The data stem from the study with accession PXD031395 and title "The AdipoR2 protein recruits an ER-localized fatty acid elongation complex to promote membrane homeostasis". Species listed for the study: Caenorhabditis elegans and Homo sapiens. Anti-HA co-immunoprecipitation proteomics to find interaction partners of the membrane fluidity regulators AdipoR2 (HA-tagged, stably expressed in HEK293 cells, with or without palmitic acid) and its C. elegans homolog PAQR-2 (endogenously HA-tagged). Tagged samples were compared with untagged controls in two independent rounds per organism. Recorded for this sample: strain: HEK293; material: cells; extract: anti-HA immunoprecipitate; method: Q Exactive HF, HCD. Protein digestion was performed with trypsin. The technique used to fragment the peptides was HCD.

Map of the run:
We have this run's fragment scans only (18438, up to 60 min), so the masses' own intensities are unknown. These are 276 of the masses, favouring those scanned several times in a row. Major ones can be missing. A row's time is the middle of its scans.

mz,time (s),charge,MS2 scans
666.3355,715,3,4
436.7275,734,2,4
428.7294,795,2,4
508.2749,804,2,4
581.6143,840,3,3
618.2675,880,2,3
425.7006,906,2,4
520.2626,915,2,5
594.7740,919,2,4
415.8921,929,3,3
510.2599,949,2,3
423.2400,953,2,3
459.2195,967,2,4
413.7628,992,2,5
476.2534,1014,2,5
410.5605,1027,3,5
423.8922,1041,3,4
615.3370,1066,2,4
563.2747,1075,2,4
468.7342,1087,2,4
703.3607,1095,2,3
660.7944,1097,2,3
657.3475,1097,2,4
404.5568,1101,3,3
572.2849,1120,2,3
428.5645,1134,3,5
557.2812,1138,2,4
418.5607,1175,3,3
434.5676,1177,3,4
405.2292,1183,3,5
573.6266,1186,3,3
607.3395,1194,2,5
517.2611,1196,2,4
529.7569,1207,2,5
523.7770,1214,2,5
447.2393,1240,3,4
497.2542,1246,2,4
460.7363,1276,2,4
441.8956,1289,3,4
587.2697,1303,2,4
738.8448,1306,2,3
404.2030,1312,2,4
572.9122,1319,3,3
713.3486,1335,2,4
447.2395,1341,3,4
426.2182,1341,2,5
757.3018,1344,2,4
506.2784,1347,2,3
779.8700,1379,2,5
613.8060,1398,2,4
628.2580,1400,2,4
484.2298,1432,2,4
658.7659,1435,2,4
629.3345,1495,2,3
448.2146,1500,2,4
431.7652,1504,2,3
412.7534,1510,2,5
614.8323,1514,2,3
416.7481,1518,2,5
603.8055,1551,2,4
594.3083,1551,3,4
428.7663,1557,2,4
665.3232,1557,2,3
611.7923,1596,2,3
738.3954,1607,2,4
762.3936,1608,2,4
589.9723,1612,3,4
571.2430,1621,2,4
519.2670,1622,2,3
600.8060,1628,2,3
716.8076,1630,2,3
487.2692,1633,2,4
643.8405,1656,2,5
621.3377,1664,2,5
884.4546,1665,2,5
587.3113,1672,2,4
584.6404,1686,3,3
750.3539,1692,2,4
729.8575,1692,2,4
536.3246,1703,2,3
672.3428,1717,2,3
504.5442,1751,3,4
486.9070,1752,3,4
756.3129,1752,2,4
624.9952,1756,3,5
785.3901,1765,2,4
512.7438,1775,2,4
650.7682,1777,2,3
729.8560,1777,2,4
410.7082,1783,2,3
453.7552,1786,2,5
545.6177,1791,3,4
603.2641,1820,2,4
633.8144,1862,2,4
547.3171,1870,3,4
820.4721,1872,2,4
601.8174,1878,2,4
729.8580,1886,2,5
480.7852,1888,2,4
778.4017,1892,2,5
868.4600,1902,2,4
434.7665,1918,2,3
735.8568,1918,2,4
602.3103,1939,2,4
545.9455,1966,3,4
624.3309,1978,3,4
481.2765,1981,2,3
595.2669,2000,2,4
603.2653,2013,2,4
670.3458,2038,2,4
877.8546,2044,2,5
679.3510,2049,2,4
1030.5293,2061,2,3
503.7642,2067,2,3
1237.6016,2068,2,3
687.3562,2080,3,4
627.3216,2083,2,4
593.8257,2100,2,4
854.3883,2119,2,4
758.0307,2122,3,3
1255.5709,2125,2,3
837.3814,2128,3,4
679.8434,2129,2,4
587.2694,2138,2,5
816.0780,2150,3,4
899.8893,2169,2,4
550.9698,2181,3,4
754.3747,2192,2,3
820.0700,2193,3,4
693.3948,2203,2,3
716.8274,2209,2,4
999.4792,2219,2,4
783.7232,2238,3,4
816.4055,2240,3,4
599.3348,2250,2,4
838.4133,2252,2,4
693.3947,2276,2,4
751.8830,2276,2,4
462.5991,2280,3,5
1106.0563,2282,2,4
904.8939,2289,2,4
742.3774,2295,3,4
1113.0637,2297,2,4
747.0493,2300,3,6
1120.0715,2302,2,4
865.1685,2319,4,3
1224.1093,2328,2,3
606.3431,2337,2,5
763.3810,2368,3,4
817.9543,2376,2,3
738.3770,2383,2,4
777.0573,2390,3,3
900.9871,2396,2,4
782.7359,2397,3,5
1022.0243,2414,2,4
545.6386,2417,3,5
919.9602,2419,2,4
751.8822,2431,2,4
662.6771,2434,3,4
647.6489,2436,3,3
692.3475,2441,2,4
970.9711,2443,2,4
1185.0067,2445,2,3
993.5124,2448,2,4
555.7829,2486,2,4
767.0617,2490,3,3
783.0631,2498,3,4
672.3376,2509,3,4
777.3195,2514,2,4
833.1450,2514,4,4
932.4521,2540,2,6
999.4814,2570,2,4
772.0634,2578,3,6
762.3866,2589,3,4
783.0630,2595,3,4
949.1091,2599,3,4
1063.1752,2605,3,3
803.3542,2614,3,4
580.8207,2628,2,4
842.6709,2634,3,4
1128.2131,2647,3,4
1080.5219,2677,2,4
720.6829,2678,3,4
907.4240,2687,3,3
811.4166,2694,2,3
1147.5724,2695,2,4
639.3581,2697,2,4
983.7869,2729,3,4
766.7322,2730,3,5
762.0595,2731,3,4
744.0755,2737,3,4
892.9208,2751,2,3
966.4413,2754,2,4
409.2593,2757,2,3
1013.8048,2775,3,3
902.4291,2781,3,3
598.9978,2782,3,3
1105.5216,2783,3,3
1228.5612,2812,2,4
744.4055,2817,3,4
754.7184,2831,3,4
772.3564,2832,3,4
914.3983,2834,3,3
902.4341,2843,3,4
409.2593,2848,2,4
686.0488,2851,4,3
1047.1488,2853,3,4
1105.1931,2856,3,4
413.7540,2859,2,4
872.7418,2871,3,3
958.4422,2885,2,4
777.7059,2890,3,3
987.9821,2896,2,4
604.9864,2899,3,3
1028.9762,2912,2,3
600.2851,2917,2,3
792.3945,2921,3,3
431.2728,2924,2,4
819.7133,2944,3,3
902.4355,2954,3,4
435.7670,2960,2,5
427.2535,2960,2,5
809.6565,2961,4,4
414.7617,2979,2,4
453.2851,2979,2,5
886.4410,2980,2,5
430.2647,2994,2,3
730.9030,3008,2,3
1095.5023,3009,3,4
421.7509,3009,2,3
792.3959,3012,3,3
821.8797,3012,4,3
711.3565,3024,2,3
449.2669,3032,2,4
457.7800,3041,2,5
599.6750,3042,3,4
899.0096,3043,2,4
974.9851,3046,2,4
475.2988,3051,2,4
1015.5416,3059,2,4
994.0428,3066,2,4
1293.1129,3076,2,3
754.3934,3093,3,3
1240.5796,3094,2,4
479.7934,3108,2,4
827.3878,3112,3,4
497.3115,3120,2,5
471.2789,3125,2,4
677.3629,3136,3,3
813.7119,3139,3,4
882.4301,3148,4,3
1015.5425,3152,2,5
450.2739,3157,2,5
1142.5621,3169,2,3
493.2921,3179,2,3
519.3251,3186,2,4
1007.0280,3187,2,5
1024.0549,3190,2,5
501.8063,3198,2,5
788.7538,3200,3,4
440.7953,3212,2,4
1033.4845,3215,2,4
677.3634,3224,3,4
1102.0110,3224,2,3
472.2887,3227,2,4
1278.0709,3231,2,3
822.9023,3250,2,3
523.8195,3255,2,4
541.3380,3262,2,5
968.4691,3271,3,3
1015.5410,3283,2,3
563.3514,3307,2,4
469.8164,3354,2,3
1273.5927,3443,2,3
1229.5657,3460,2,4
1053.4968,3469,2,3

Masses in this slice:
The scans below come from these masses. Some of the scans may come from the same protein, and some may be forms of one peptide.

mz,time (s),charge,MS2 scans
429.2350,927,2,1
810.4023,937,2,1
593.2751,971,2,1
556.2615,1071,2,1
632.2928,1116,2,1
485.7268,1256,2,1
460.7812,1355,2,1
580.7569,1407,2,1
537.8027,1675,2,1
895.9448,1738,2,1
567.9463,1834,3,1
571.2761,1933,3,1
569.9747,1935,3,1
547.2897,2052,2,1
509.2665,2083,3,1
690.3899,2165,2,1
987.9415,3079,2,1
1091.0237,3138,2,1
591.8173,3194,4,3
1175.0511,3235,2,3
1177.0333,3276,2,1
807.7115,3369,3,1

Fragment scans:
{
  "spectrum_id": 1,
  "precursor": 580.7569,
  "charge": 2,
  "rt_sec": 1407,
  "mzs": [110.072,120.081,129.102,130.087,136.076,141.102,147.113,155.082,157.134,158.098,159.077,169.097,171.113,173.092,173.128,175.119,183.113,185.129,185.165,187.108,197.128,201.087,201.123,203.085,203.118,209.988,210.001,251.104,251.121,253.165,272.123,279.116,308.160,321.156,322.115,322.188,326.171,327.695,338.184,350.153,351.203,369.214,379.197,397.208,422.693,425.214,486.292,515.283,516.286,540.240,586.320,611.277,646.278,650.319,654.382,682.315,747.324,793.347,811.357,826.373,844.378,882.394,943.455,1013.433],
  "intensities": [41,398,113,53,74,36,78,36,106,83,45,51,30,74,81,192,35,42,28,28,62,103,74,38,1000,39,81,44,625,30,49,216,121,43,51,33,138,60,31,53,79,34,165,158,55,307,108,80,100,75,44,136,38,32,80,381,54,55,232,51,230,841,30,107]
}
Rank 1: FMAEAADSYR
Estimated probability: 99%
What each peak is: 882.39 [y(8)+], 251.12 [a(2)+], 120.08 [immonium F], 682.32 [y(6)+], 425.21 [y(3)+], 811.36 [y(7)+], 279.12 [b(2)+], 175.12 [y(1)+], 611.28 [y(5)+], 1013.43 [y(9)+], 201.09 [int(AE)], 540.24 [y(4)+], 173.09 [int(AE-CO)], 136.08 [immonium Y], 793.35 [y(7)-H2O+], 350.15 [b(3)+], 272.12 [int(AEA)], 251.10 [int(SY)], 321.16 [y(2)-NH3+], 203.09 [int(MA)], 338.18 [y(2)+]

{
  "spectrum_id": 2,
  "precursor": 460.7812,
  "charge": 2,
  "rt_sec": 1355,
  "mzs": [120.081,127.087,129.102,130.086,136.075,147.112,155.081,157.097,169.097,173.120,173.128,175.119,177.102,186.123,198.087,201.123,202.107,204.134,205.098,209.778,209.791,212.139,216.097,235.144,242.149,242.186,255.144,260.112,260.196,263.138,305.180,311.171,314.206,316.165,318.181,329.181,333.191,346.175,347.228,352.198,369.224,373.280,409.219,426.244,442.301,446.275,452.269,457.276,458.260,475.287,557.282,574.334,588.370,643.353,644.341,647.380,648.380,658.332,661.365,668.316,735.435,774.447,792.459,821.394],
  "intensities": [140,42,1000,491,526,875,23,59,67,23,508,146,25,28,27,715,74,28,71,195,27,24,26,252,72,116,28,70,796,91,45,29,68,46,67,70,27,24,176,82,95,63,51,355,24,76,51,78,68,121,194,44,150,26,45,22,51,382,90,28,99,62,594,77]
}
Rank 1: KLFGSQLK
Estimated probability: 75%
Alternatives: KLFGQSLK [20%]
Two adjacent residues could be the other way round.
What each peak is, assuming the first: 129.10 [y(1)-H2O+], 147.11 [y(1)+], 260.20 [y(2)+], 792.46 [y(7)+], 130.09 [y(1)-NH3+], 120.08 [immonium F], 475.29 [y(4)+], 242.19 [b(2)+], 661.37 [b(6)+], 457.28 [y(4)-H2O+], 446.28 [b(4)+], 329.18 [int(SQL)], 458.26 [y(4)-NH3+], 318.18 [int(LFG)], 774.45 [b(7)+], 452.27 [prec-NH3++], 644.34 [b(6)-NH3+], 311.17 [int(SQL-H2O)], 643.35 [b(6)-H2O+]

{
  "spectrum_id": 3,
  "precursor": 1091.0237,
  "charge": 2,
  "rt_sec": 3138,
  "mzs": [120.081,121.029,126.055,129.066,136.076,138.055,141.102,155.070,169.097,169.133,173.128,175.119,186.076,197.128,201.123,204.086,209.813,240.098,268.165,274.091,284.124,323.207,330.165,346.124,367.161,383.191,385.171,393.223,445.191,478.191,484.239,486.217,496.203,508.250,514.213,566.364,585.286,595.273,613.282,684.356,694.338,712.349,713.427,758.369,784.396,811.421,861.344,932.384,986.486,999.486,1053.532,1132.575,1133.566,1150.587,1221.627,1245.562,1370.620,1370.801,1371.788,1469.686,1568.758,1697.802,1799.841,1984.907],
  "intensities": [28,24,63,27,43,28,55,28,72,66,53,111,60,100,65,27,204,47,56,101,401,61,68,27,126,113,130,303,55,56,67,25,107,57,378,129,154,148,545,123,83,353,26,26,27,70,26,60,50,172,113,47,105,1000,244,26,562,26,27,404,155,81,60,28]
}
Rank 1: VPADTEVVC(+45.99)APPTAYIDFAR
Estimated probability: 99%
What each peak is: 1150.59 [y(10)+], 1370.62 [y(12)+], 613.28 [b(6)+], 1469.69 [y(13)+], 284.12 [int(PAD)], 514.21 [int(PADTE)], 712.35 [b(7)+], 393.22 [y(3)+], 1221.63 [y(11)+], 1568.76 [y(14)+], 585.29 [a(6)+], 595.27 [b(6)-H2O+], 385.17 [int(PADT)], 684.36 [a(7)+], 1053.53 [y(9)+], 383.19 [b(4)+], 175.12 [y(1)+], 1133.57 [y(10)-NH3+], 197.13 [b(2)+], 694.34 [b(7)-H2O+], 1697.80 [y(15)+], 169.10 [int(PA)], 811.42 [b(8)+], 330.17 [int(TEV)], 484.24 [b(5)+], 169.13 [a(2)+], 508.25 [y(4)+], 268.17 [b(3)+], 141.10 [int(PA-CO)], 445.19 [int(DTEV)], 1132.58 [y(10)-H2O+], 136.08 [immonium Y], 120.08 [immonium F], 1984.91 [y(18)+], 346.12 [int(DTE)], 784.40 [y(6)+]

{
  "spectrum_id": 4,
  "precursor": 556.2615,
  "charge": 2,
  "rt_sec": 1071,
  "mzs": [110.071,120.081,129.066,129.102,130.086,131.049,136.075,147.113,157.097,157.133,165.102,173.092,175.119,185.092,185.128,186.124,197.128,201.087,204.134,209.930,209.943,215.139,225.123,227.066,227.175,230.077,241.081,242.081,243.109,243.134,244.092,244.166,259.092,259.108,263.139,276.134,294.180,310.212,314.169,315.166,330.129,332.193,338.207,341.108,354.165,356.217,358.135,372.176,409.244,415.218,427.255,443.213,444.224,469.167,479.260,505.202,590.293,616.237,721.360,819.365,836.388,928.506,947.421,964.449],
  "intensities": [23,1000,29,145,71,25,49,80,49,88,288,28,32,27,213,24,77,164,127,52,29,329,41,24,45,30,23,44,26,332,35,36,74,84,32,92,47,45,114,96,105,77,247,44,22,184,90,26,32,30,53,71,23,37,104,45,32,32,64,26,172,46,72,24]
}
Rank 1: FQDNQFQGK
Estimated probability: 99%
What each peak is: 120.08 [immonium F], 836.39 [y(7)+], 129.10 [y(1)-H2O+], 204.13 [y(2)+], 479.26 [y(4)+], 315.17 [y(3)-NH3+], 276.13 [b(2)+], 358.14 [int(QDN)], 259.11 [b(2)-NH3+], 147.11 [y(1)+], 332.19 [y(3)+], 947.42 [y(8)-NH3+], 130.09 [y(1)-NH3+], 721.36 [y(6)+], 505.20 [b(4)+], 616.24 [b(5)-NH3+], 590.29 [y(5)-NH3+], 819.37 [y(7)-NH3+], 964.45 [y(8)+], 186.12 [y(2)-H2O+]

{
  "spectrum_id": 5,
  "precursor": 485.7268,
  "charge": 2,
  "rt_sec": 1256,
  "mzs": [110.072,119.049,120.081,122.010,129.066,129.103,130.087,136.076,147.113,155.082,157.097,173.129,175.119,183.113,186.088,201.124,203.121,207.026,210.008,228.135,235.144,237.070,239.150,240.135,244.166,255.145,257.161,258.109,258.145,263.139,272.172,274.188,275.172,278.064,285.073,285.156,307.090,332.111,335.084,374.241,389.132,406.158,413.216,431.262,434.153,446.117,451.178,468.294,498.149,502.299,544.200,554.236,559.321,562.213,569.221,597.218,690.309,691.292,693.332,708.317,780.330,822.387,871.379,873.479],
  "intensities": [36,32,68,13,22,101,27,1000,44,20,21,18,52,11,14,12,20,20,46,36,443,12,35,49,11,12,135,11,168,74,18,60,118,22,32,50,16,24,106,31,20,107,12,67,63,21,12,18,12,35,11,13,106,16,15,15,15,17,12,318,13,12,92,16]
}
Rank 1: VYC(+45.99)GAGVQK
Estimated probability: 99%
What each peak is: 136.08 [immonium Y], 235.14 [a(2)+], 708.32 [y(7)+], 258.15 [y(2)-NH3+], 257.16 [y(2)-H2O+], 275.17 [y(2)+], 559.32 [y(6)+], 335.08 [int(C(+45.99)GAG)], 129.10 [y(1)-H2O+], 871.38 [y(8)+], 263.14 [b(2)+], 431.26 [y(4)+], 285.16 [int(GVQ)], 147.11 [y(1)+], 228.14 [int(VQ)], 502.30 [y(5)+], 374.24 [y(3)+], 130.09 [y(1)-NH3+], 278.06 [int(C(+45.99)GA)], 129.07 [int(GA)], 157.10 [int(GV)], 207.03 [int(C(+45.99)G)], 691.29 [y(7)-NH3+], 569.22 [a(6)+], 597.22 [b(6)+], 186.09 [int(GAG)]

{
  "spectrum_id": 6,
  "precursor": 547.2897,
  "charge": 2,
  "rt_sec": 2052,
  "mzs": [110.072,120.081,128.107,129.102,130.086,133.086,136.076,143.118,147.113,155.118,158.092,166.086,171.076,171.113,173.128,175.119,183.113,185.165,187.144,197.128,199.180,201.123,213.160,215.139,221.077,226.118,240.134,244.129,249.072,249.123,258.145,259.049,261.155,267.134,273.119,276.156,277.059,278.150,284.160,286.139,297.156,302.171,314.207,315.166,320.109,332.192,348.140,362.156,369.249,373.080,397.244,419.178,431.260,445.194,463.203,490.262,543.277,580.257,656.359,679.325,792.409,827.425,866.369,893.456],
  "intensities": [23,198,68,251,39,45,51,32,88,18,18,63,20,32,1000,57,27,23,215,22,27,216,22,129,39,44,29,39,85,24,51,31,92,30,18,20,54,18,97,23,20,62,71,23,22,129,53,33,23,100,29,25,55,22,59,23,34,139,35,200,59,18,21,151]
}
Rank 1: TVTIVC(+45.99)VANK
Estimated probability: 99%
What each peak is: 173.13 [a(2)+], 129.10 [y(1)-H2O+], 201.12 [b(2)+], 187.14 [int(TI-CO)], 679.33 [y(6)+], 893.46 [y(8)+], 580.26 [y(5)+], 332.19 [y(3)+], 215.14 [int(TI)], 284.16 [b(3)-H2O+], 261.16 [y(2)+], 147.11 [y(1)+], 249.07 [int(VC(+45.99))], 314.21 [int(VTI)], 302.17 [b(3)+], 792.41 [y(7)+], 463.20 [int(TIVC(+45.99))], 431.26 [y(4)+], 348.14 [int(VC(+45.99)V)], 221.08 [int(VC(+45.99)-CO)], 130.09 [y(1)-NH3+], 244.13 [y(2)-NH3+], 362.16 [int(IVC(+45.99))], 143.12 [int(VA-CO)], 171.11 [int(VA)], 397.24 [b(4)-H2O+], 183.11 [b(2)-H2O+], 419.18 [int(VC(+45.99)VA)], 185.17 [int(IV-CO)], 315.17 [y(3)-NH3+], 213.16 [int(IV)], 320.11 [int(C(+45.99)VA)], 197.13 [int(TI-H2O)]

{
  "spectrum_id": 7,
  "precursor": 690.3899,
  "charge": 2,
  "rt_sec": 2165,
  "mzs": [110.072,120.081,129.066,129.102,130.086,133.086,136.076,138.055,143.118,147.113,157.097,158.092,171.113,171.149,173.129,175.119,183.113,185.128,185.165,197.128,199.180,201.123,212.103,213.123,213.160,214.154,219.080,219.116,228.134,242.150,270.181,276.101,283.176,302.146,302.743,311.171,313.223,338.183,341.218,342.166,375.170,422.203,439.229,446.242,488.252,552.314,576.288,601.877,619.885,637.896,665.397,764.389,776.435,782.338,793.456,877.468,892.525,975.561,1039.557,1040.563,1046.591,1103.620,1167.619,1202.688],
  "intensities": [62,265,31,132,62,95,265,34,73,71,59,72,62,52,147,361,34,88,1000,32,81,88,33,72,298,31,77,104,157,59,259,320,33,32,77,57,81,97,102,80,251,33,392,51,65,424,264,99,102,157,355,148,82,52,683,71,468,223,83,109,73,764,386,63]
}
Rank 1: IVGAM(+15.99)VQIITYR
Estimated probability: 99%
What each peak is: 185.17 [a(2)+], 1103.62 [y(10)-CH4SO+], 793.46 [y(6)+], 892.53 [y(7)+], 552.31 [y(4)+], 439.23 [y(3)+], 1167.62 [y(10)+], 175.12 [y(1)+], 665.40 [y(5)+], 276.10 [int(GAM(+15.99))], 213.16 [b(2)+], 136.08 [immonium Y], 270.18 [b(3)+], 375.17 [int(M(+15.99)VQ)], 975.56 [y(8)-CH4SO+], 228.13 [int(VQ)], 129.10 [int(VG-CO)], 341.22 [b(4)+], 338.18 [y(2)+], 1039.56 [y(8)+], 776.44 [y(6)-NH3+], 313.22 [a(4)+], 219.08 [int(AM(+15.99))], 158.09 [y(1)-NH3+], 488.25 [b(5)+], 1202.69 [y(11)-CH4SO+], 242.15 [int(QI)], 157.10 [int(VG)], 422.20 [y(3)-NH3+], 214.15 [int(QI-CO)], 129.07 [int(GA)]

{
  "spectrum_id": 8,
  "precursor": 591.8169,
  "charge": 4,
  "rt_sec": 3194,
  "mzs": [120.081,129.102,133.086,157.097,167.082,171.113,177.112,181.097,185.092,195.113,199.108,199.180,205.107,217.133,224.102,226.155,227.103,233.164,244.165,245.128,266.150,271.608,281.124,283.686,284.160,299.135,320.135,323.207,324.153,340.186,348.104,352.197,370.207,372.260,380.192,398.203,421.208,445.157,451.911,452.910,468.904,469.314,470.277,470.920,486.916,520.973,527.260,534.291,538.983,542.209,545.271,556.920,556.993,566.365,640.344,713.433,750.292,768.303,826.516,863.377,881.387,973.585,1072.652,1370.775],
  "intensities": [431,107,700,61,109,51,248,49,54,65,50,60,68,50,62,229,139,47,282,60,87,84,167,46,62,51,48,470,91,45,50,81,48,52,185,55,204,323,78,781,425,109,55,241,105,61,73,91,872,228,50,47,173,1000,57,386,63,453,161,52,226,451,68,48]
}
Rank 1: PTC(+45.99)PPPELLGGPSVFIFPPKPK
Estimated probability: 99%
What each peak is: 566.37 [y(5)+], 323.21 [int(PPK)], 768.30 [b(7)+], 973.59 [y(8)+], 120.08 [immonium F], 713.43 [y(6)+], 445.16 [b(4)+], 244.17 [y(2)+], 226.16 [y(2)-H2O+], 542.21 [b(5)+], 881.39 [b(8)+], 421.21 [int(PPPE)], 826.52 [y(7)+], 227.10 [int(PE)], 167.08 [int(PS-H2O)], 469.31 [y(4)+], 129.10 [y(1)-H2O+], 534.29 [int(PPPEL)], 324.15 [int(PPE)], 266.15 [int(PSV-H2O)], 1072.65 [y(9)+], 195.11 [int(PP)], 750.29 [b(7)-H2O+], 284.16 [int(PSV)], 157.10 [int(PS-CO)], 245.13 [int(FP)], 470.28 [int(FPPK)], 185.09 [int(PS)], 372.26 [y(3)+], 863.38 [b(8)-H2O+], 171.11 [a(2)+], 299.14 [int(GGPS)], 217.13 [int(FP-CO)], 348.10 [b(3)+], 199.11 [b(2)+], 181.10 [b(2)-H2O+], 1370.78 [y(13)+], 283.69 [y(5)++], 340.19 [int(PEL)]

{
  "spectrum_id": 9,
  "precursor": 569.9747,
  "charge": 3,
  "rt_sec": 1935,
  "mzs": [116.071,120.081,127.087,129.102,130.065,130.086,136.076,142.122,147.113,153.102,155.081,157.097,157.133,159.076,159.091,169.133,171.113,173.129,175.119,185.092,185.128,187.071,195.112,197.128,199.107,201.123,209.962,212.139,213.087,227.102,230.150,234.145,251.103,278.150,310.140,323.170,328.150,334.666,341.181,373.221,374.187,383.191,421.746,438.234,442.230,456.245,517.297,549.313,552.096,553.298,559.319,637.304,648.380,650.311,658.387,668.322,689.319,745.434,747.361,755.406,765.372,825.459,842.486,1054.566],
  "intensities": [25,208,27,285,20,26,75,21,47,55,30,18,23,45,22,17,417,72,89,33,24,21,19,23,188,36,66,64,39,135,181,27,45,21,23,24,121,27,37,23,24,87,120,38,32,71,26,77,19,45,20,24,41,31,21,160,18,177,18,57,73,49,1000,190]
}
Rank 1: TPPETKPDPPVNFLR
Estimated probability: 98%
What each peak is: 842.49 [y(7)+], 171.11 [a(2)+], 120.08 [immonium F], 1054.57 [y(9)+], 199.11 [b(2)+], 230.15 [int(TK)], 745.43 [y(6)+], 668.32 [int(PETKPD)], 227.10 [int(PE)], 328.15 [int(PET)], 421.75 [y(7)++], 175.12 [y(1)+], 549.31 [y(4)+], 456.25 [int(PETK)], 212.14 [int(TK-H2O)], 755.41 [y(13)++], 825.46 [y(7)-NH3+], 553.30 [int(PPETK)], 648.38 [y(5)+], 213.09 [int(PD)], 438.23 [int(KPDP)], 341.18 [int(KPD)], 185.09 [int(PD-CO)], 442.23 [int(TKPD)], 310.14 [int(PDP)], 373.22 [y(6)++], 197.13 [int(PV)], 278.15 [b(3)-H2O+], 195.11 [int(PP)], 169.13 [int(PV-CO)]

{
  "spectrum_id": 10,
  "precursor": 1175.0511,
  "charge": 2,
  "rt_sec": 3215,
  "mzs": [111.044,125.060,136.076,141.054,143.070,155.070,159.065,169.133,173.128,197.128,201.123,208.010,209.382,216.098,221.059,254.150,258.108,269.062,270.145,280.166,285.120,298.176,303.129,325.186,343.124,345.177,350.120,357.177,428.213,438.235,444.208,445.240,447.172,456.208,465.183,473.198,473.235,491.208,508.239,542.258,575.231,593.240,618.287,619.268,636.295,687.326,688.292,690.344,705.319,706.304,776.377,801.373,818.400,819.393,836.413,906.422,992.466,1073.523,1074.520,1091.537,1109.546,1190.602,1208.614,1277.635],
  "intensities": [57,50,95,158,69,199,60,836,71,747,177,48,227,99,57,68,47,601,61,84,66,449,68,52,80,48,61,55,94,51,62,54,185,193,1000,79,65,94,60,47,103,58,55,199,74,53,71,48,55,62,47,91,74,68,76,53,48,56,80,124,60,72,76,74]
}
Rank 1: QSSGLYSLSSVVSVTSSSQPVTC(+45.99)
Estimated probability: 90%
What each peak is: 465.18 [y(4)+], 169.13 [int(PV-CO)], 197.13 [int(PV)], 269.06 [y(2)+], 298.18 [int(PVT)], 619.27 [b(6)-NH3+], 456.21 [b(5)-NH3+], 447.17 [y(4)-H2O+], 201.12 [int(SL)], 1091.54 [b(11)-H2O+], 575.23 [y(5)-H2O+], 216.10 [b(2)+], 136.08 [immonium Y], 280.17 [int(PVT-H2O)], 343.12 [b(4)-NH3+], 836.41 [b(8)+], 1208.61 [b(12)+], 636.30 [b(6)+], 818.40 [b(8)-H2O+], 1277.64 [b(13)-H2O+], 1190.60 [b(12)-H2O+], 173.13 [int(SL-CO)], 303.13 [b(3)+], 819.39 [b(8)-NH3+], 285.12 [b(3)-H2O+], 473.24 [b(5)+], 706.30 [b(7)-NH3+], 350.12 [y(3)-H2O+], 1109.55 [b(11)+], 593.24 [y(5)+], 618.29 [b(6)-H2O+], 705.32 [b(7)-H2O+], 445.24 [a(5)+], 906.42 [b(9)-NH3+], 325.19 [int(QPV)], 992.47 [b(10)-H2O+], 345.18 [int(SSGL)]

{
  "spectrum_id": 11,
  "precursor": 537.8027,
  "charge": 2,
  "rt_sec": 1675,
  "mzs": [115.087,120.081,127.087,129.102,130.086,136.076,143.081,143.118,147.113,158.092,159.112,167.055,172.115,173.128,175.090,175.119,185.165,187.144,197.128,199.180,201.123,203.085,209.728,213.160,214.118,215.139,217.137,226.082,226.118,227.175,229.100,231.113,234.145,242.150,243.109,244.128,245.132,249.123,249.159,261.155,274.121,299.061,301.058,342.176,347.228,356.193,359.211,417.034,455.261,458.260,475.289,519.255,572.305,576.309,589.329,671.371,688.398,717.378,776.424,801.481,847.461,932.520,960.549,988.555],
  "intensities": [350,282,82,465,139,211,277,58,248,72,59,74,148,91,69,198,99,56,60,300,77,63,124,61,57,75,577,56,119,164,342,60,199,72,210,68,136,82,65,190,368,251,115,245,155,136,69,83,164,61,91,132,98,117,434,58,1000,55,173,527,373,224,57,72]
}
Rank 1: AAMIVNQLSK
Estimated probability: 99%
What each peak is: 688.40 [y(6)+], 801.48 [y(7)+], 129.10 [y(1)-H2O+], 589.33 [y(5)+], 274.12 [b(3)+], 115.09 [a(2)+], 143.08 [b(2)+], 147.11 [y(1)+], 342.18 [int(VNQ)], 932.52 [y(8)+], 234.15 [y(2)+], 455.26 [int(IVNQ)], 347.23 [y(3)+], 130.09 [y(1)-NH3+], 356.19 [int(NQL)], 572.31 [y(5)-NH3+], 475.29 [y(4)+], 458.26 [y(4)-NH3+], 671.37 [y(6)-NH3+]

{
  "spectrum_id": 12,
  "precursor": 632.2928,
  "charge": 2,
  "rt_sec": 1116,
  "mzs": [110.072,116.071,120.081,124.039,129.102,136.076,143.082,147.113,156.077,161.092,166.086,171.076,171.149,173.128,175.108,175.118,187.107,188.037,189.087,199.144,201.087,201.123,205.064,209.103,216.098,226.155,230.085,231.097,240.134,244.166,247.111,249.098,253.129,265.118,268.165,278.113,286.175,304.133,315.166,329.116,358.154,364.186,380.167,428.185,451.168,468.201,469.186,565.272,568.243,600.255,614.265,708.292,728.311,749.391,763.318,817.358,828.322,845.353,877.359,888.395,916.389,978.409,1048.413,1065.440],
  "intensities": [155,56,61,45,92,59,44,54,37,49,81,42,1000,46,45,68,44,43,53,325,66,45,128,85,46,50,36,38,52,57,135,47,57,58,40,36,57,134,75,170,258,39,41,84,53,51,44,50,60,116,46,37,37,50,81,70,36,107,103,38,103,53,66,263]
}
Rank 1: VVSTNYNQHAM
Estimated probability: 99%
What each peak is: 171.15 [a(2)+], 199.14 [b(2)+], 1065.44 [y(9)+], 358.15 [y(3)+], 110.07 [immonium H], 600.26 [y(5)+], 877.36 [y(7)+], 209.10 [int(HA)], 763.32 [y(6)+], 1048.41 [y(9)-NH3+], 136.08 [immonium Y], 286.18 [b(3)+], 978.41 [y(8)+], 189.09 [int(ST)], 468.20 [y(4)-H2O+], 161.09 [int(ST-CO)], 216.10 [int(TN)], 187.11 [int(VS)], 469.19 [y(4)-NH3+], 171.08 [int(ST-H2O)], 380.17 [int(NQH)], 268.17 [b(3)-H2O+], 278.11 [int(NY)]

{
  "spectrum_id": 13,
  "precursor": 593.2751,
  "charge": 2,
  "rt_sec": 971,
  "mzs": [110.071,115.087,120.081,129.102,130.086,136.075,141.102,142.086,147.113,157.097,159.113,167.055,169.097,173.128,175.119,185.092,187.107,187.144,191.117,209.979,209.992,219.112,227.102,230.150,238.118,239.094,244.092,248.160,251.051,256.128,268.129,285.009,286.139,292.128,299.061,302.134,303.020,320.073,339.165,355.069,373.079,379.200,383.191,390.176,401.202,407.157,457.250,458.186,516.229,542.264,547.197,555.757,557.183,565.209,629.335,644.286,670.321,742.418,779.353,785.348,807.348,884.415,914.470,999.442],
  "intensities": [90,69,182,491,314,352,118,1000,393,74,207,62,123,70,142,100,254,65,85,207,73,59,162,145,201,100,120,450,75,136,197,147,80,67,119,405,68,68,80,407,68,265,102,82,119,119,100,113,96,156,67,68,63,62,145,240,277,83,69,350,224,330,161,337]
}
Rank 1: K(+58.01)DVDGAYMTK
Estimated probability: 75%
What each peak is: 129.10 [y(1)-H2O+], 248.16 [y(2)+], 302.13 [b(2)+], 147.11 [y(1)+], 136.08 [immonium Y], 785.35 [y(7)+], 999.44 [y(9)+], 884.42 [y(8)+], 130.09 [y(1)-NH3+], 670.32 [y(6)+], 379.20 [y(3)+], 644.29 [b(6)+], 807.35 [b(7)+], 159.11 [a(1)+], 542.26 [y(4)+], 230.15 [y(2)-H2O+], 244.09 [int(DGA)], 407.16 [int(DGAY)], 401.20 [b(3)+], 383.19 [b(3)-H2O+], 516.23 [b(4)+], 779.35 [a(7)+], 292.13 [int(GAY)]

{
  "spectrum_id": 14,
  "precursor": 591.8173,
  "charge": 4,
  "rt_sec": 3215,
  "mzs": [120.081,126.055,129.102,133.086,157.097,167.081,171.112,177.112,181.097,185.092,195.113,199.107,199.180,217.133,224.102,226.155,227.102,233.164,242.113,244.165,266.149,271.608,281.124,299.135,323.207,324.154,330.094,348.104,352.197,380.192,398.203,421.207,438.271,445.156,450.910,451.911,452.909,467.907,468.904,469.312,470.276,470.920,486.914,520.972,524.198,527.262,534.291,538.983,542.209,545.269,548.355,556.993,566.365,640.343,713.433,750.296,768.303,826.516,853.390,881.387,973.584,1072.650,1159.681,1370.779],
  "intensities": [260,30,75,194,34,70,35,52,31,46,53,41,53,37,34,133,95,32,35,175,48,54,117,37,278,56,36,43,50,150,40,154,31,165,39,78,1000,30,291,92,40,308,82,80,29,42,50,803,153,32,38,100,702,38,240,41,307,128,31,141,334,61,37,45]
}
The same precursor as scan 8 and at about the same time. Recurring here: that scan's y(2)+, y(4)+, y(5)+, y(6)+, y(7)+, y(8)+, y(9)+ and y(13)+.
Rank 1: PTC(+45.99)PPPELLGGPSVFIFPPKPK
Estimated probability: 99%
What each peak is: 566.37 [y(5)+], 973.58 [y(8)+], 768.30 [b(7)+], 323.21 [int(PPK)], 120.08 [immonium F], 713.43 [y(6)+], 244.17 [y(2)+], 445.16 [b(4)+], 421.21 [int(PPPE)], 542.21 [b(5)+], 881.39 [b(8)+], 226.16 [y(2)-H2O+], 826.52 [y(7)+], 469.31 [y(4)+], 129.10 [y(1)-H2O+], 1072.65 [y(9)+], 324.15 [int(PPE)], 534.29 [int(PPPEL)], 1370.78 [y(13)+], 348.10 [b(3)+], 199.11 [b(2)+], 750.30 [b(7)-H2O+], 470.28 [int(FPPK)], 299.14 [int(GGPS)], 1159.68 [y(10)+], 330.09 [b(3)-H2O+], 242.11 [int(GPS)], 171.11 [a(2)+], 224.10 [int(GPS-H2O)], 181.10 [b(2)-H2O+], 853.39 [a(8)+], 524.20 [b(5)-H2O+]

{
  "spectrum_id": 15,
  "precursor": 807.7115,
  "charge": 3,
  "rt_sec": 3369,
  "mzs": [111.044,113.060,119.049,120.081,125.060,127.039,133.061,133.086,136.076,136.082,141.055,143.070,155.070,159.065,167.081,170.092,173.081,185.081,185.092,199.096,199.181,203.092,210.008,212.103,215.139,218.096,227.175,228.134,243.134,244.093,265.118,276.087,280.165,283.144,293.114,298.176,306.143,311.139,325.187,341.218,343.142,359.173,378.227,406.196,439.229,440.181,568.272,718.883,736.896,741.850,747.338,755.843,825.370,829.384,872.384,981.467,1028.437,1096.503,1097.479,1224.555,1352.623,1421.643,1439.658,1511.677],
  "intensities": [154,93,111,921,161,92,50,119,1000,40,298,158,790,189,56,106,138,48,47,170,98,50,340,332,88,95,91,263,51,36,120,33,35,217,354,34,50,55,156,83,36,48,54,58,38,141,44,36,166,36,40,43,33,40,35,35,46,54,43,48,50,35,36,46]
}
Rank 1: unassigned

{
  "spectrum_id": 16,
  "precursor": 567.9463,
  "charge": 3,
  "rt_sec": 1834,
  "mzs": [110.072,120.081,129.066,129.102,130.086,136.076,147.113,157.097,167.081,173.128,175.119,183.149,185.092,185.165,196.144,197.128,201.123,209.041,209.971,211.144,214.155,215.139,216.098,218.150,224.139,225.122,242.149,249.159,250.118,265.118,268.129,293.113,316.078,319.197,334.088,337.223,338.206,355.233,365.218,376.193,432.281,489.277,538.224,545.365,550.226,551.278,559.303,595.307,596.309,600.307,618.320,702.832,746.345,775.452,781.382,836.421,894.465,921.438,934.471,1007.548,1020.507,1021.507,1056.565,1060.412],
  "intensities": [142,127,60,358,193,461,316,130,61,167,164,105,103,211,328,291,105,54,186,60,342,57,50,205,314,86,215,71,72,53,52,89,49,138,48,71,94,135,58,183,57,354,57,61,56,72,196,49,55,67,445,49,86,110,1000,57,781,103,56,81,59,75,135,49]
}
Rank 1: LPSC(+45.99)AQGSHTELLTAK
Estimated probability: 99%
What each peak is: 129.10 [y(1)-H2O+], 147.11 [y(1)+], 218.15 [y(2)+], 130.09 [y(1)-NH3+], 110.07 [immonium H], 319.20 [y(3)+], 1056.57 [y(10)+], 775.45 [y(7)+], 201.12 [y(2)-NH3+], 183.15 [a(2)+], 746.35 [y(14)++], 545.37 [y(5)+], 211.14 [b(2)+], 432.28 [y(4)+], 702.83 [y(13)++]

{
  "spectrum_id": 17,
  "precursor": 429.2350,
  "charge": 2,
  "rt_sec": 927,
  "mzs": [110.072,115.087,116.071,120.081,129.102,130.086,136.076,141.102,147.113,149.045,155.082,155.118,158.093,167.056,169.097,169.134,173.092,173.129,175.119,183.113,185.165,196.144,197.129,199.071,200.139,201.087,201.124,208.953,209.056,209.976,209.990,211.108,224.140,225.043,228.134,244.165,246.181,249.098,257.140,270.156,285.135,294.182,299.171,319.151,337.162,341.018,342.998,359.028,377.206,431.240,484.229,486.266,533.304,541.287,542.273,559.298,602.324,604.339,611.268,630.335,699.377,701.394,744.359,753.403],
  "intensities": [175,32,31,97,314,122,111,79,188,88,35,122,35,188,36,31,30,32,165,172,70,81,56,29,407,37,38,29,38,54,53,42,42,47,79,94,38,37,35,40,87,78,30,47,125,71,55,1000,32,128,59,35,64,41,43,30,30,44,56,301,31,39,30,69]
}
Rank 1: NLAQHFK
Estimated probability: 99%
What each peak is: 200.14 [a(2)+], 129.10 [y(1)-H2O+], 630.34 [y(5)+], 147.11 [y(1)+], 110.07 [immonium H], 431.24 [y(3)+], 337.16 [int(AQH)], 130.09 [y(1)-NH3+], 120.08 [immonium F], 228.13 [b(2)+], 294.18 [y(2)+], 484.23 [int(AQHF)], 542.27 [y(4)-NH3+], 211.11 [b(2)-NH3+], 541.29 [y(4)-H2O+], 299.17 [b(3)+], 559.30 [y(4)+]

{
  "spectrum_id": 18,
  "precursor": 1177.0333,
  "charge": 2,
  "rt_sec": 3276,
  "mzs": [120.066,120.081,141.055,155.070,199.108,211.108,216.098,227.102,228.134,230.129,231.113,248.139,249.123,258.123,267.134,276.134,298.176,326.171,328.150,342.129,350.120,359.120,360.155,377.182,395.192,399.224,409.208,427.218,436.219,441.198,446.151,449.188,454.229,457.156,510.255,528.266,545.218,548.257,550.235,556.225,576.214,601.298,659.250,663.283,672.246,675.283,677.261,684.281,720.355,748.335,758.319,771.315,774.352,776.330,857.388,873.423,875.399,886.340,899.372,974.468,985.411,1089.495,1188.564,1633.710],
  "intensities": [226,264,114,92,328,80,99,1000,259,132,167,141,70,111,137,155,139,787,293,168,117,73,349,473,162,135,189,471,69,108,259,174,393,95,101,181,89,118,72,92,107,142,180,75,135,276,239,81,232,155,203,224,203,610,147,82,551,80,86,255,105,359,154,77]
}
Rank 1: TPEVTC(+45.99)VVVDVSQDDPEVQFT
Estimated probability: 99%
What each peak is: 227.10 [int(PE)], 326.17 [int(PEV)], 776.33 [b(7)+], 875.40 [b(8)+], 377.18 [y(3)-H2O+], 427.22 [b(4)+], 454.23 [int(PEVQ)], 1089.50 [b(10)+], 199.11 [b(2)+], 328.15 [b(3)+], 675.28 [int(PEVTC(+45.99)V)], 120.08 [immonium F], 228.13 [int(VQ)], 446.15 [int(SQDD)], 974.47 [b(9)+], 677.26 [b(6)+], 720.36 [y(6)+], 120.07 [y(1)+], 758.32 [b(7)-H2O+], 409.21 [b(4)-H2O+], 528.27 [b(5)+], 659.25 [b(6)-H2O+], 449.19 [int(VTC(+45.99)V)], 342.13 [int(DPE)], 395.19 [y(3)+], 748.34 [a(7)+], 276.13 [int(QF)], 1188.56 [b(11)+], 857.39 [b(8)-H2O+], 601.30 [int(PEVQF)], 248.14 [int(QF-CO)], 267.13 [y(2)+], 399.22 [a(4)+], 350.12 [int(VTC(+45.99))], 441.20 [int(DPEV)], 576.21 [int(PEVTC(+45.99))], 510.26 [b(5)-H2O+], 216.10 [int(SQ)], 457.16 [int(DDPE)], 1633.71 [b(15)+], 359.12 [int(QDD)], 249.12 [y(2)-H2O+]

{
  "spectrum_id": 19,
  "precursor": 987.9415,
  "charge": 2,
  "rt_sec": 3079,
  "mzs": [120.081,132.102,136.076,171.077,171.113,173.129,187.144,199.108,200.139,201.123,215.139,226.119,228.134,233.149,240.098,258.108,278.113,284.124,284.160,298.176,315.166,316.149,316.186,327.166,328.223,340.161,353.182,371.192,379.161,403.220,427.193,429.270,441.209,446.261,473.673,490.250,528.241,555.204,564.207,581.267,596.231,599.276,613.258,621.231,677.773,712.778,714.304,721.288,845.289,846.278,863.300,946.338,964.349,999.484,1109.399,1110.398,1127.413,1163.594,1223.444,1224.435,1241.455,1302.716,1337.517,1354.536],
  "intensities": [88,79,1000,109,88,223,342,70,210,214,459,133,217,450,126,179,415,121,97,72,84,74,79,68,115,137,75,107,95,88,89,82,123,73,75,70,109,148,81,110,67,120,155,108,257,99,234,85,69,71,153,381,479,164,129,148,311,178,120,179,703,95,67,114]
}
Rank 1: TPQNSADC(+45.99)TYNLSSTLTL
Estimated probability: 98%
What each peak is: 136.08 [immonium Y], 1241.46 [b(11)+], 964.35 [b(9)+], 215.14 [y(2)-H2O+], 233.15 [y(2)+], 278.11 [int(YN)], 946.34 [b(9)-H2O+], 1127.41 [b(10)+], 714.30 [b(7)+], 173.13 [int(LS-CO)], 228.13 [int(NL)], 201.12 [int(LS)], 200.14 [int(NL-CO)], 1224.44 [b(11)-NH3+], 613.26 [int(PQNSAD)], 863.30 [b(8)+], 1110.40 [b(10)-H2O+ isotope], 340.16 [int(PQN)], 226.12 [int(PQ)], 1109.40 [b(10)-H2O+], 441.21 [b(4)+], 599.28 [b(6)+], 1223.44 [b(11)-H2O+], 328.22 [y(3)-H2O+], 1354.54 [b(12)+], 581.27 [b(6)-H2O+], 528.24 [b(5)+], 379.16 [int(TYN)], 427.19 [int(PQNS)], 171.11 [a(2)+], 403.22 [int(STLT)], 315.17 [int(NLS)], 429.27 [y(4)-H2O+], 316.19 [int(TLT)], 132.10 [y(1)+], 298.18 [int(TLT-H2O)], 846.28 [b(8)-NH3+], 199.11 [b(2)+], 845.29 [b(8)-H2O+], 327.17 [b(3)+], 1337.52 [b(12)-NH3+]

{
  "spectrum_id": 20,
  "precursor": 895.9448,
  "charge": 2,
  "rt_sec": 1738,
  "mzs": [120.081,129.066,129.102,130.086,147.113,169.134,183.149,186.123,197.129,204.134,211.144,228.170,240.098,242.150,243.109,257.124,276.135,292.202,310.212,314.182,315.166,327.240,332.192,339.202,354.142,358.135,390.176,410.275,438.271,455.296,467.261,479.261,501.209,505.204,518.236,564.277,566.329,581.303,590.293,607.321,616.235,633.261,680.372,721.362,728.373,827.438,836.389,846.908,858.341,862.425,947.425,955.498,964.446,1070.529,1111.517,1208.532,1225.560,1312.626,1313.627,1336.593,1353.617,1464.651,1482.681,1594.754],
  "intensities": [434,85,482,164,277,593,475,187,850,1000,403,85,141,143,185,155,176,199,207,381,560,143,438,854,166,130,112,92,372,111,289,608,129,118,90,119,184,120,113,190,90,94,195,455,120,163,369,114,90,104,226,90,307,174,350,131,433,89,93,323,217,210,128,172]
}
Relative to scan 4, the neutral mass is about 679.37 Da heavier. Recurring here: scan 4's y(1)+, y(2)+, y(3)+, y(4)+, y(6)+, y(7)+ and y(8)+. Shifted by that mass: that scan's b(2)+ to 955.50 (b(8)+ here).
Rank 1: VPLQQNFQDNQFQGK
Estimated probability: 98%
What each peak is: 204.13 [y(2)+], 339.20 [int(PLQ)], 197.13 [b(2)+], 479.26 [y(4)+], 169.13 [a(2)+], 315.17 [y(3)-NH3+], 129.10 [y(1)-H2O+], 183.15 [int(PL-CO)], 721.36 [y(6)+], 332.19 [y(3)+], 120.08 [immonium F], 1225.56 [y(10)+], 211.14 [int(PL)], 314.18 [y(3)-H2O+], 438.27 [b(4)+], 836.39 [y(7)+], 1111.52 [y(9)+], 1336.59 [y(11)-NH3+], 964.45 [y(8)+], 467.26 [int(PLQQ)], 147.11 [y(1)+], 947.43 [y(8)-NH3+], 1353.62 [y(11)+], 1464.65 [y(12)-NH3+], 310.21 [b(3)+], 292.20 [b(3)-H2O+], 680.37 [b(6)+], 607.32 [y(5)+], 186.12 [y(2)-H2O+], 243.11 [int(QN)], 566.33 [b(5)+], 276.14 [int(FQ)], 1070.53 [b(9)+], 1594.75 [y(13)+], 130.09 [y(1)-NH3+], 827.44 [b(7)+], 257.12 [int(QQ)], 242.15 [int(LQ)], 1208.53 [y(10)-NH3+], 358.14 [int(QDN)], 728.37 [int(PLQQNF)], 581.30 [int(PLQQN)], 505.20 [int(NFQD)], 590.29 [y(5)-NH3+], 390.18 [int(QNF)], 1313.63 [b(11)+ isotope], 410.28 [a(4)+], 955.50 [b(8)+], 518.24 [int(QQNF)], 1312.63 [b(11)+]

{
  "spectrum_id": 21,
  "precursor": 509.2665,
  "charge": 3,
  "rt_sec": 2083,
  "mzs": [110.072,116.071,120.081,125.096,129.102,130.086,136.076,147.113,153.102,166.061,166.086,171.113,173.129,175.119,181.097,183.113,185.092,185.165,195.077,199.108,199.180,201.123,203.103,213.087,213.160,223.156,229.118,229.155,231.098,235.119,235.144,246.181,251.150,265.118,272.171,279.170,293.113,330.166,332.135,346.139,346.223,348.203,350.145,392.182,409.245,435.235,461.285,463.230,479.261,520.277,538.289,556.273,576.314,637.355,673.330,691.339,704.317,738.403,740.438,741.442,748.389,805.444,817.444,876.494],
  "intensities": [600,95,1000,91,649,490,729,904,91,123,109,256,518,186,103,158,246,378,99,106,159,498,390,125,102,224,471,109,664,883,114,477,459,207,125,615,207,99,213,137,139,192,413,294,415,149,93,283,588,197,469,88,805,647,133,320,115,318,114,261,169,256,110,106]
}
Rank 1: DPHLLDPTVEYVK
Estimated probability: 99%
What each peak is: 147.11 [y(1)+], 235.12 [int(PH)], 576.31 [b(5)+], 136.08 [immonium Y], 129.10 [y(1)-H2O+], 637.36 [y(5)+], 110.07 [immonium H], 479.26 [int(HLLD)], 173.13 [int(TV-CO)], 201.12 [int(TV)], 130.09 [y(1)-NH3+], 246.18 [y(2)+], 229.12 [int(LD)], 538.29 [y(4)+], 251.15 [int(HL)], 409.25 [y(3)+], 350.15 [b(3)+], 691.34 [b(6)+], 738.40 [y(6)+], 392.18 [int(VEY)], 463.23 [b(4)+], 171.11 [int(PT-CO)], 185.09 [a(2)+], 223.16 [int(HL-CO)], 332.14 [b(3)-H2O+], 265.12 [int(EY-CO)], 293.11 [int(EY)], 520.28 [y(4)-H2O+], 348.20 [int(PHL)], 183.11 [int(TV-H2O)], 435.24 [a(4)+], 673.33 [b(6)-H2O+], 213.09 [b(2)+], 817.44 [y(7)-H2O+], 229.16 [y(2)-NH3+], 199.11 [int(PT)], 181.10 [int(PT-H2O)], 195.08 [b(2)-H2O+], 330.17 [int(TVE)], 461.29 [int(PHLL)]

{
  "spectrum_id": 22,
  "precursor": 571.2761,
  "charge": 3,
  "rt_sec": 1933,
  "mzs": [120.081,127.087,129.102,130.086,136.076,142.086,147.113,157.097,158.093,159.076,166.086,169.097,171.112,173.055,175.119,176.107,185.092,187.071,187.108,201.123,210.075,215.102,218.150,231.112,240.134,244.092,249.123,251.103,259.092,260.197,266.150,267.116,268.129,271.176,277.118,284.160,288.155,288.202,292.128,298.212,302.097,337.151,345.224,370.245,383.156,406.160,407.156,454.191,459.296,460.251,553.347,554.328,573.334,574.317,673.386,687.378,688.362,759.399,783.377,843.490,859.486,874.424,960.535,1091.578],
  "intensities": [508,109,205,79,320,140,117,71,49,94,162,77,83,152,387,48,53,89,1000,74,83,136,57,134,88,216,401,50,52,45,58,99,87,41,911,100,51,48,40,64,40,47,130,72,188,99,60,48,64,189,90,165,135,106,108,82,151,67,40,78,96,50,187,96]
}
Rank 1: DVDGAYMTK(+58.01)VDLQAK
Estimated probability: 75%
What each peak is: 187.11 [a(2)+], 136.08 [immonium Y], 244.09 [int(DGA)], 129.10 [y(1)-H2O+], 960.54 [y(8)+], 215.10 [b(2)+], 147.11 [y(1)+], 673.39 [y(6)+], 574.32 [y(5)+], 1091.58 [y(9)+], 859.49 [y(7)+], 130.09 [y(1)-NH3+], 201.12 [y(2)-NH3+], 459.30 [y(4)+], 407.16 [int(DGAY)], 218.15 [y(2)+], 292.13 [int(GAY)]

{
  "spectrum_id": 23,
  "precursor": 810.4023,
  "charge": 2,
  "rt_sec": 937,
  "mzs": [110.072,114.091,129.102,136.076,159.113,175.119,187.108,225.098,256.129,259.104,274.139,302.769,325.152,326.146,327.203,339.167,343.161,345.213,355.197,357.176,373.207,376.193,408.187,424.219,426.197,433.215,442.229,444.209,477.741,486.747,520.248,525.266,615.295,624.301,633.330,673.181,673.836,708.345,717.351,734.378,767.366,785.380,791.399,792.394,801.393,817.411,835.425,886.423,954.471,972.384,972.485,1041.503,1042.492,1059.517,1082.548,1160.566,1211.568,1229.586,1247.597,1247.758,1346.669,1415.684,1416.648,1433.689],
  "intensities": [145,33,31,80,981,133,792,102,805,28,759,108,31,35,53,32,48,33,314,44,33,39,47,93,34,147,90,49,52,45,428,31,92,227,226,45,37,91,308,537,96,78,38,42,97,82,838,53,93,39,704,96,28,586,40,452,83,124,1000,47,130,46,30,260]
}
Rank 1: SVSVSTSHTTISGGGSR
Estimated probability: 99%
What each peak is: 1247.60 [y(13)+], 159.11 [a(2)+], 835.43 [y(9)+], 256.13 [b(3)-H2O+], 187.11 [b(2)+], 274.14 [b(3)+], 972.49 [y(10)+], 1059.52 [y(11)+], 734.38 [y(8)+], 1160.57 [y(12)+], 520.25 [y(6)+], 355.20 [b(4)-H2O+], 717.35 [y(15)++], 1433.69 [y(15)+], 624.30 [y(13)++], 633.33 [y(7)+], 433.22 [y(5)+], 110.07 [immonium H], 175.12 [y(1)+], 1346.67 [y(14)+], 1229.59 [y(13)-H2O+], 225.10 [int(SH)], 801.39 [prec-H2O++], 1041.50 [y(11)-H2O+], 767.37 [b(8)-H2O+], 954.47 [y(10)-H2O+], 615.30 [y(13)-H2O++], 708.35 [y(15)-H2O++], 442.23 [b(5)-H2O+], 817.41 [y(9)-H2O+], 785.38 [b(8)+], 886.42 [b(9)+], 477.74 [y(10)-H2O++], 1415.68 [y(15)-H2O+], 486.75 [y(10)++], 1082.55 [b(11)-H2O+], 376.19 [y(4)+], 673.84 [y(14)++], 326.15 [int(TSH)], 373.21 [b(4)+], 345.21 [a(4)+], 1042.49 [y(11)-NH3+], 259.10 [int(SGGG)]

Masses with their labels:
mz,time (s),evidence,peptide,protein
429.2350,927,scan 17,NLAQHFK,BCAR3
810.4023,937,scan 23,SVSVSTSHTTISGGGSR,"KRT1 (or a close relative), a contaminant"
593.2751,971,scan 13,K(+58.01)DVDGAYMTK (uncertain),"KRT1 (or a close relative), a contaminant, if the peptide is right"
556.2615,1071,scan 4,FQDNQFQGK,LCN2
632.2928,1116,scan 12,VVSTNYNQHAM,LCN2
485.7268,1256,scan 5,VYC(+45.99)GAGVQK,PCMTD2
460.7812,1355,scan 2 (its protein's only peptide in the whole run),KLFGSQLK (uncertain),"CEMIP, if the peptide is right (rests on one peptide)"
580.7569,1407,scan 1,FMAEAADSYR,BCAR3
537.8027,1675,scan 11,AAMIVNQLSK,JUP
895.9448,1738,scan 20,VPLQQNFQDNQFQGK,LCN2
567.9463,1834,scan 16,LPSC(+45.99)AQGSHTELLTAK,BCAR3
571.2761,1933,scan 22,DVDGAYMTK(+58.01)VDLQAK (uncertain),"KRT1 (or a close relative), a contaminant, if the peptide is right"
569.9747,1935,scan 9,TPPETKPDPPVNFLR,PCMTD2
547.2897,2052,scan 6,TVTIVC(+45.99)VANK,-
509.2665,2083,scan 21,DPHLLDPTVEYVK,BCAR3
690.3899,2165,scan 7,IVGAM(+15.99)VQIITYR,MPO
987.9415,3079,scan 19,TPQNSADC(+45.99)TYNLSSTLTL,-
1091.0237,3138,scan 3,VPADTEVVC(+45.99)APPTAYIDFAR,TPI1
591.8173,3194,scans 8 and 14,PTC(+45.99)PPPELLGGPSVFIFPPKPK,-
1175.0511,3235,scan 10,QSSGLYSLSSVVSVTSSSQPVTC(+45.99),-
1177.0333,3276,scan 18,TPEVTC(+45.99)VVVDVSQDDPEVQFT,-
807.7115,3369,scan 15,unassigned,-

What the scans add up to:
- Scans 1, 16, 17 and 21: 4 peptides of Breast cancer anti-estrogen resistance protein 3 (BCAR3, O75815). These scans cover residues 107-119, 194-200, 446-461 and 749-758 of its 825 residues.
- Scans 4, 12 and 20: 3 peptides of Neutrophil gelatinase-associated lipocalin (LCN2, P80188). These scans cover residues 36-50 and 130-140 of its 198 residues.
- Scans 5 and 9: 2 peptides of Protein-L-isoaspartate O-methyltransferase domain-containing protein 2 (PCMTD2, Q9NV79). These scans cover residues 163-171 and 325-339 of its 361 residues.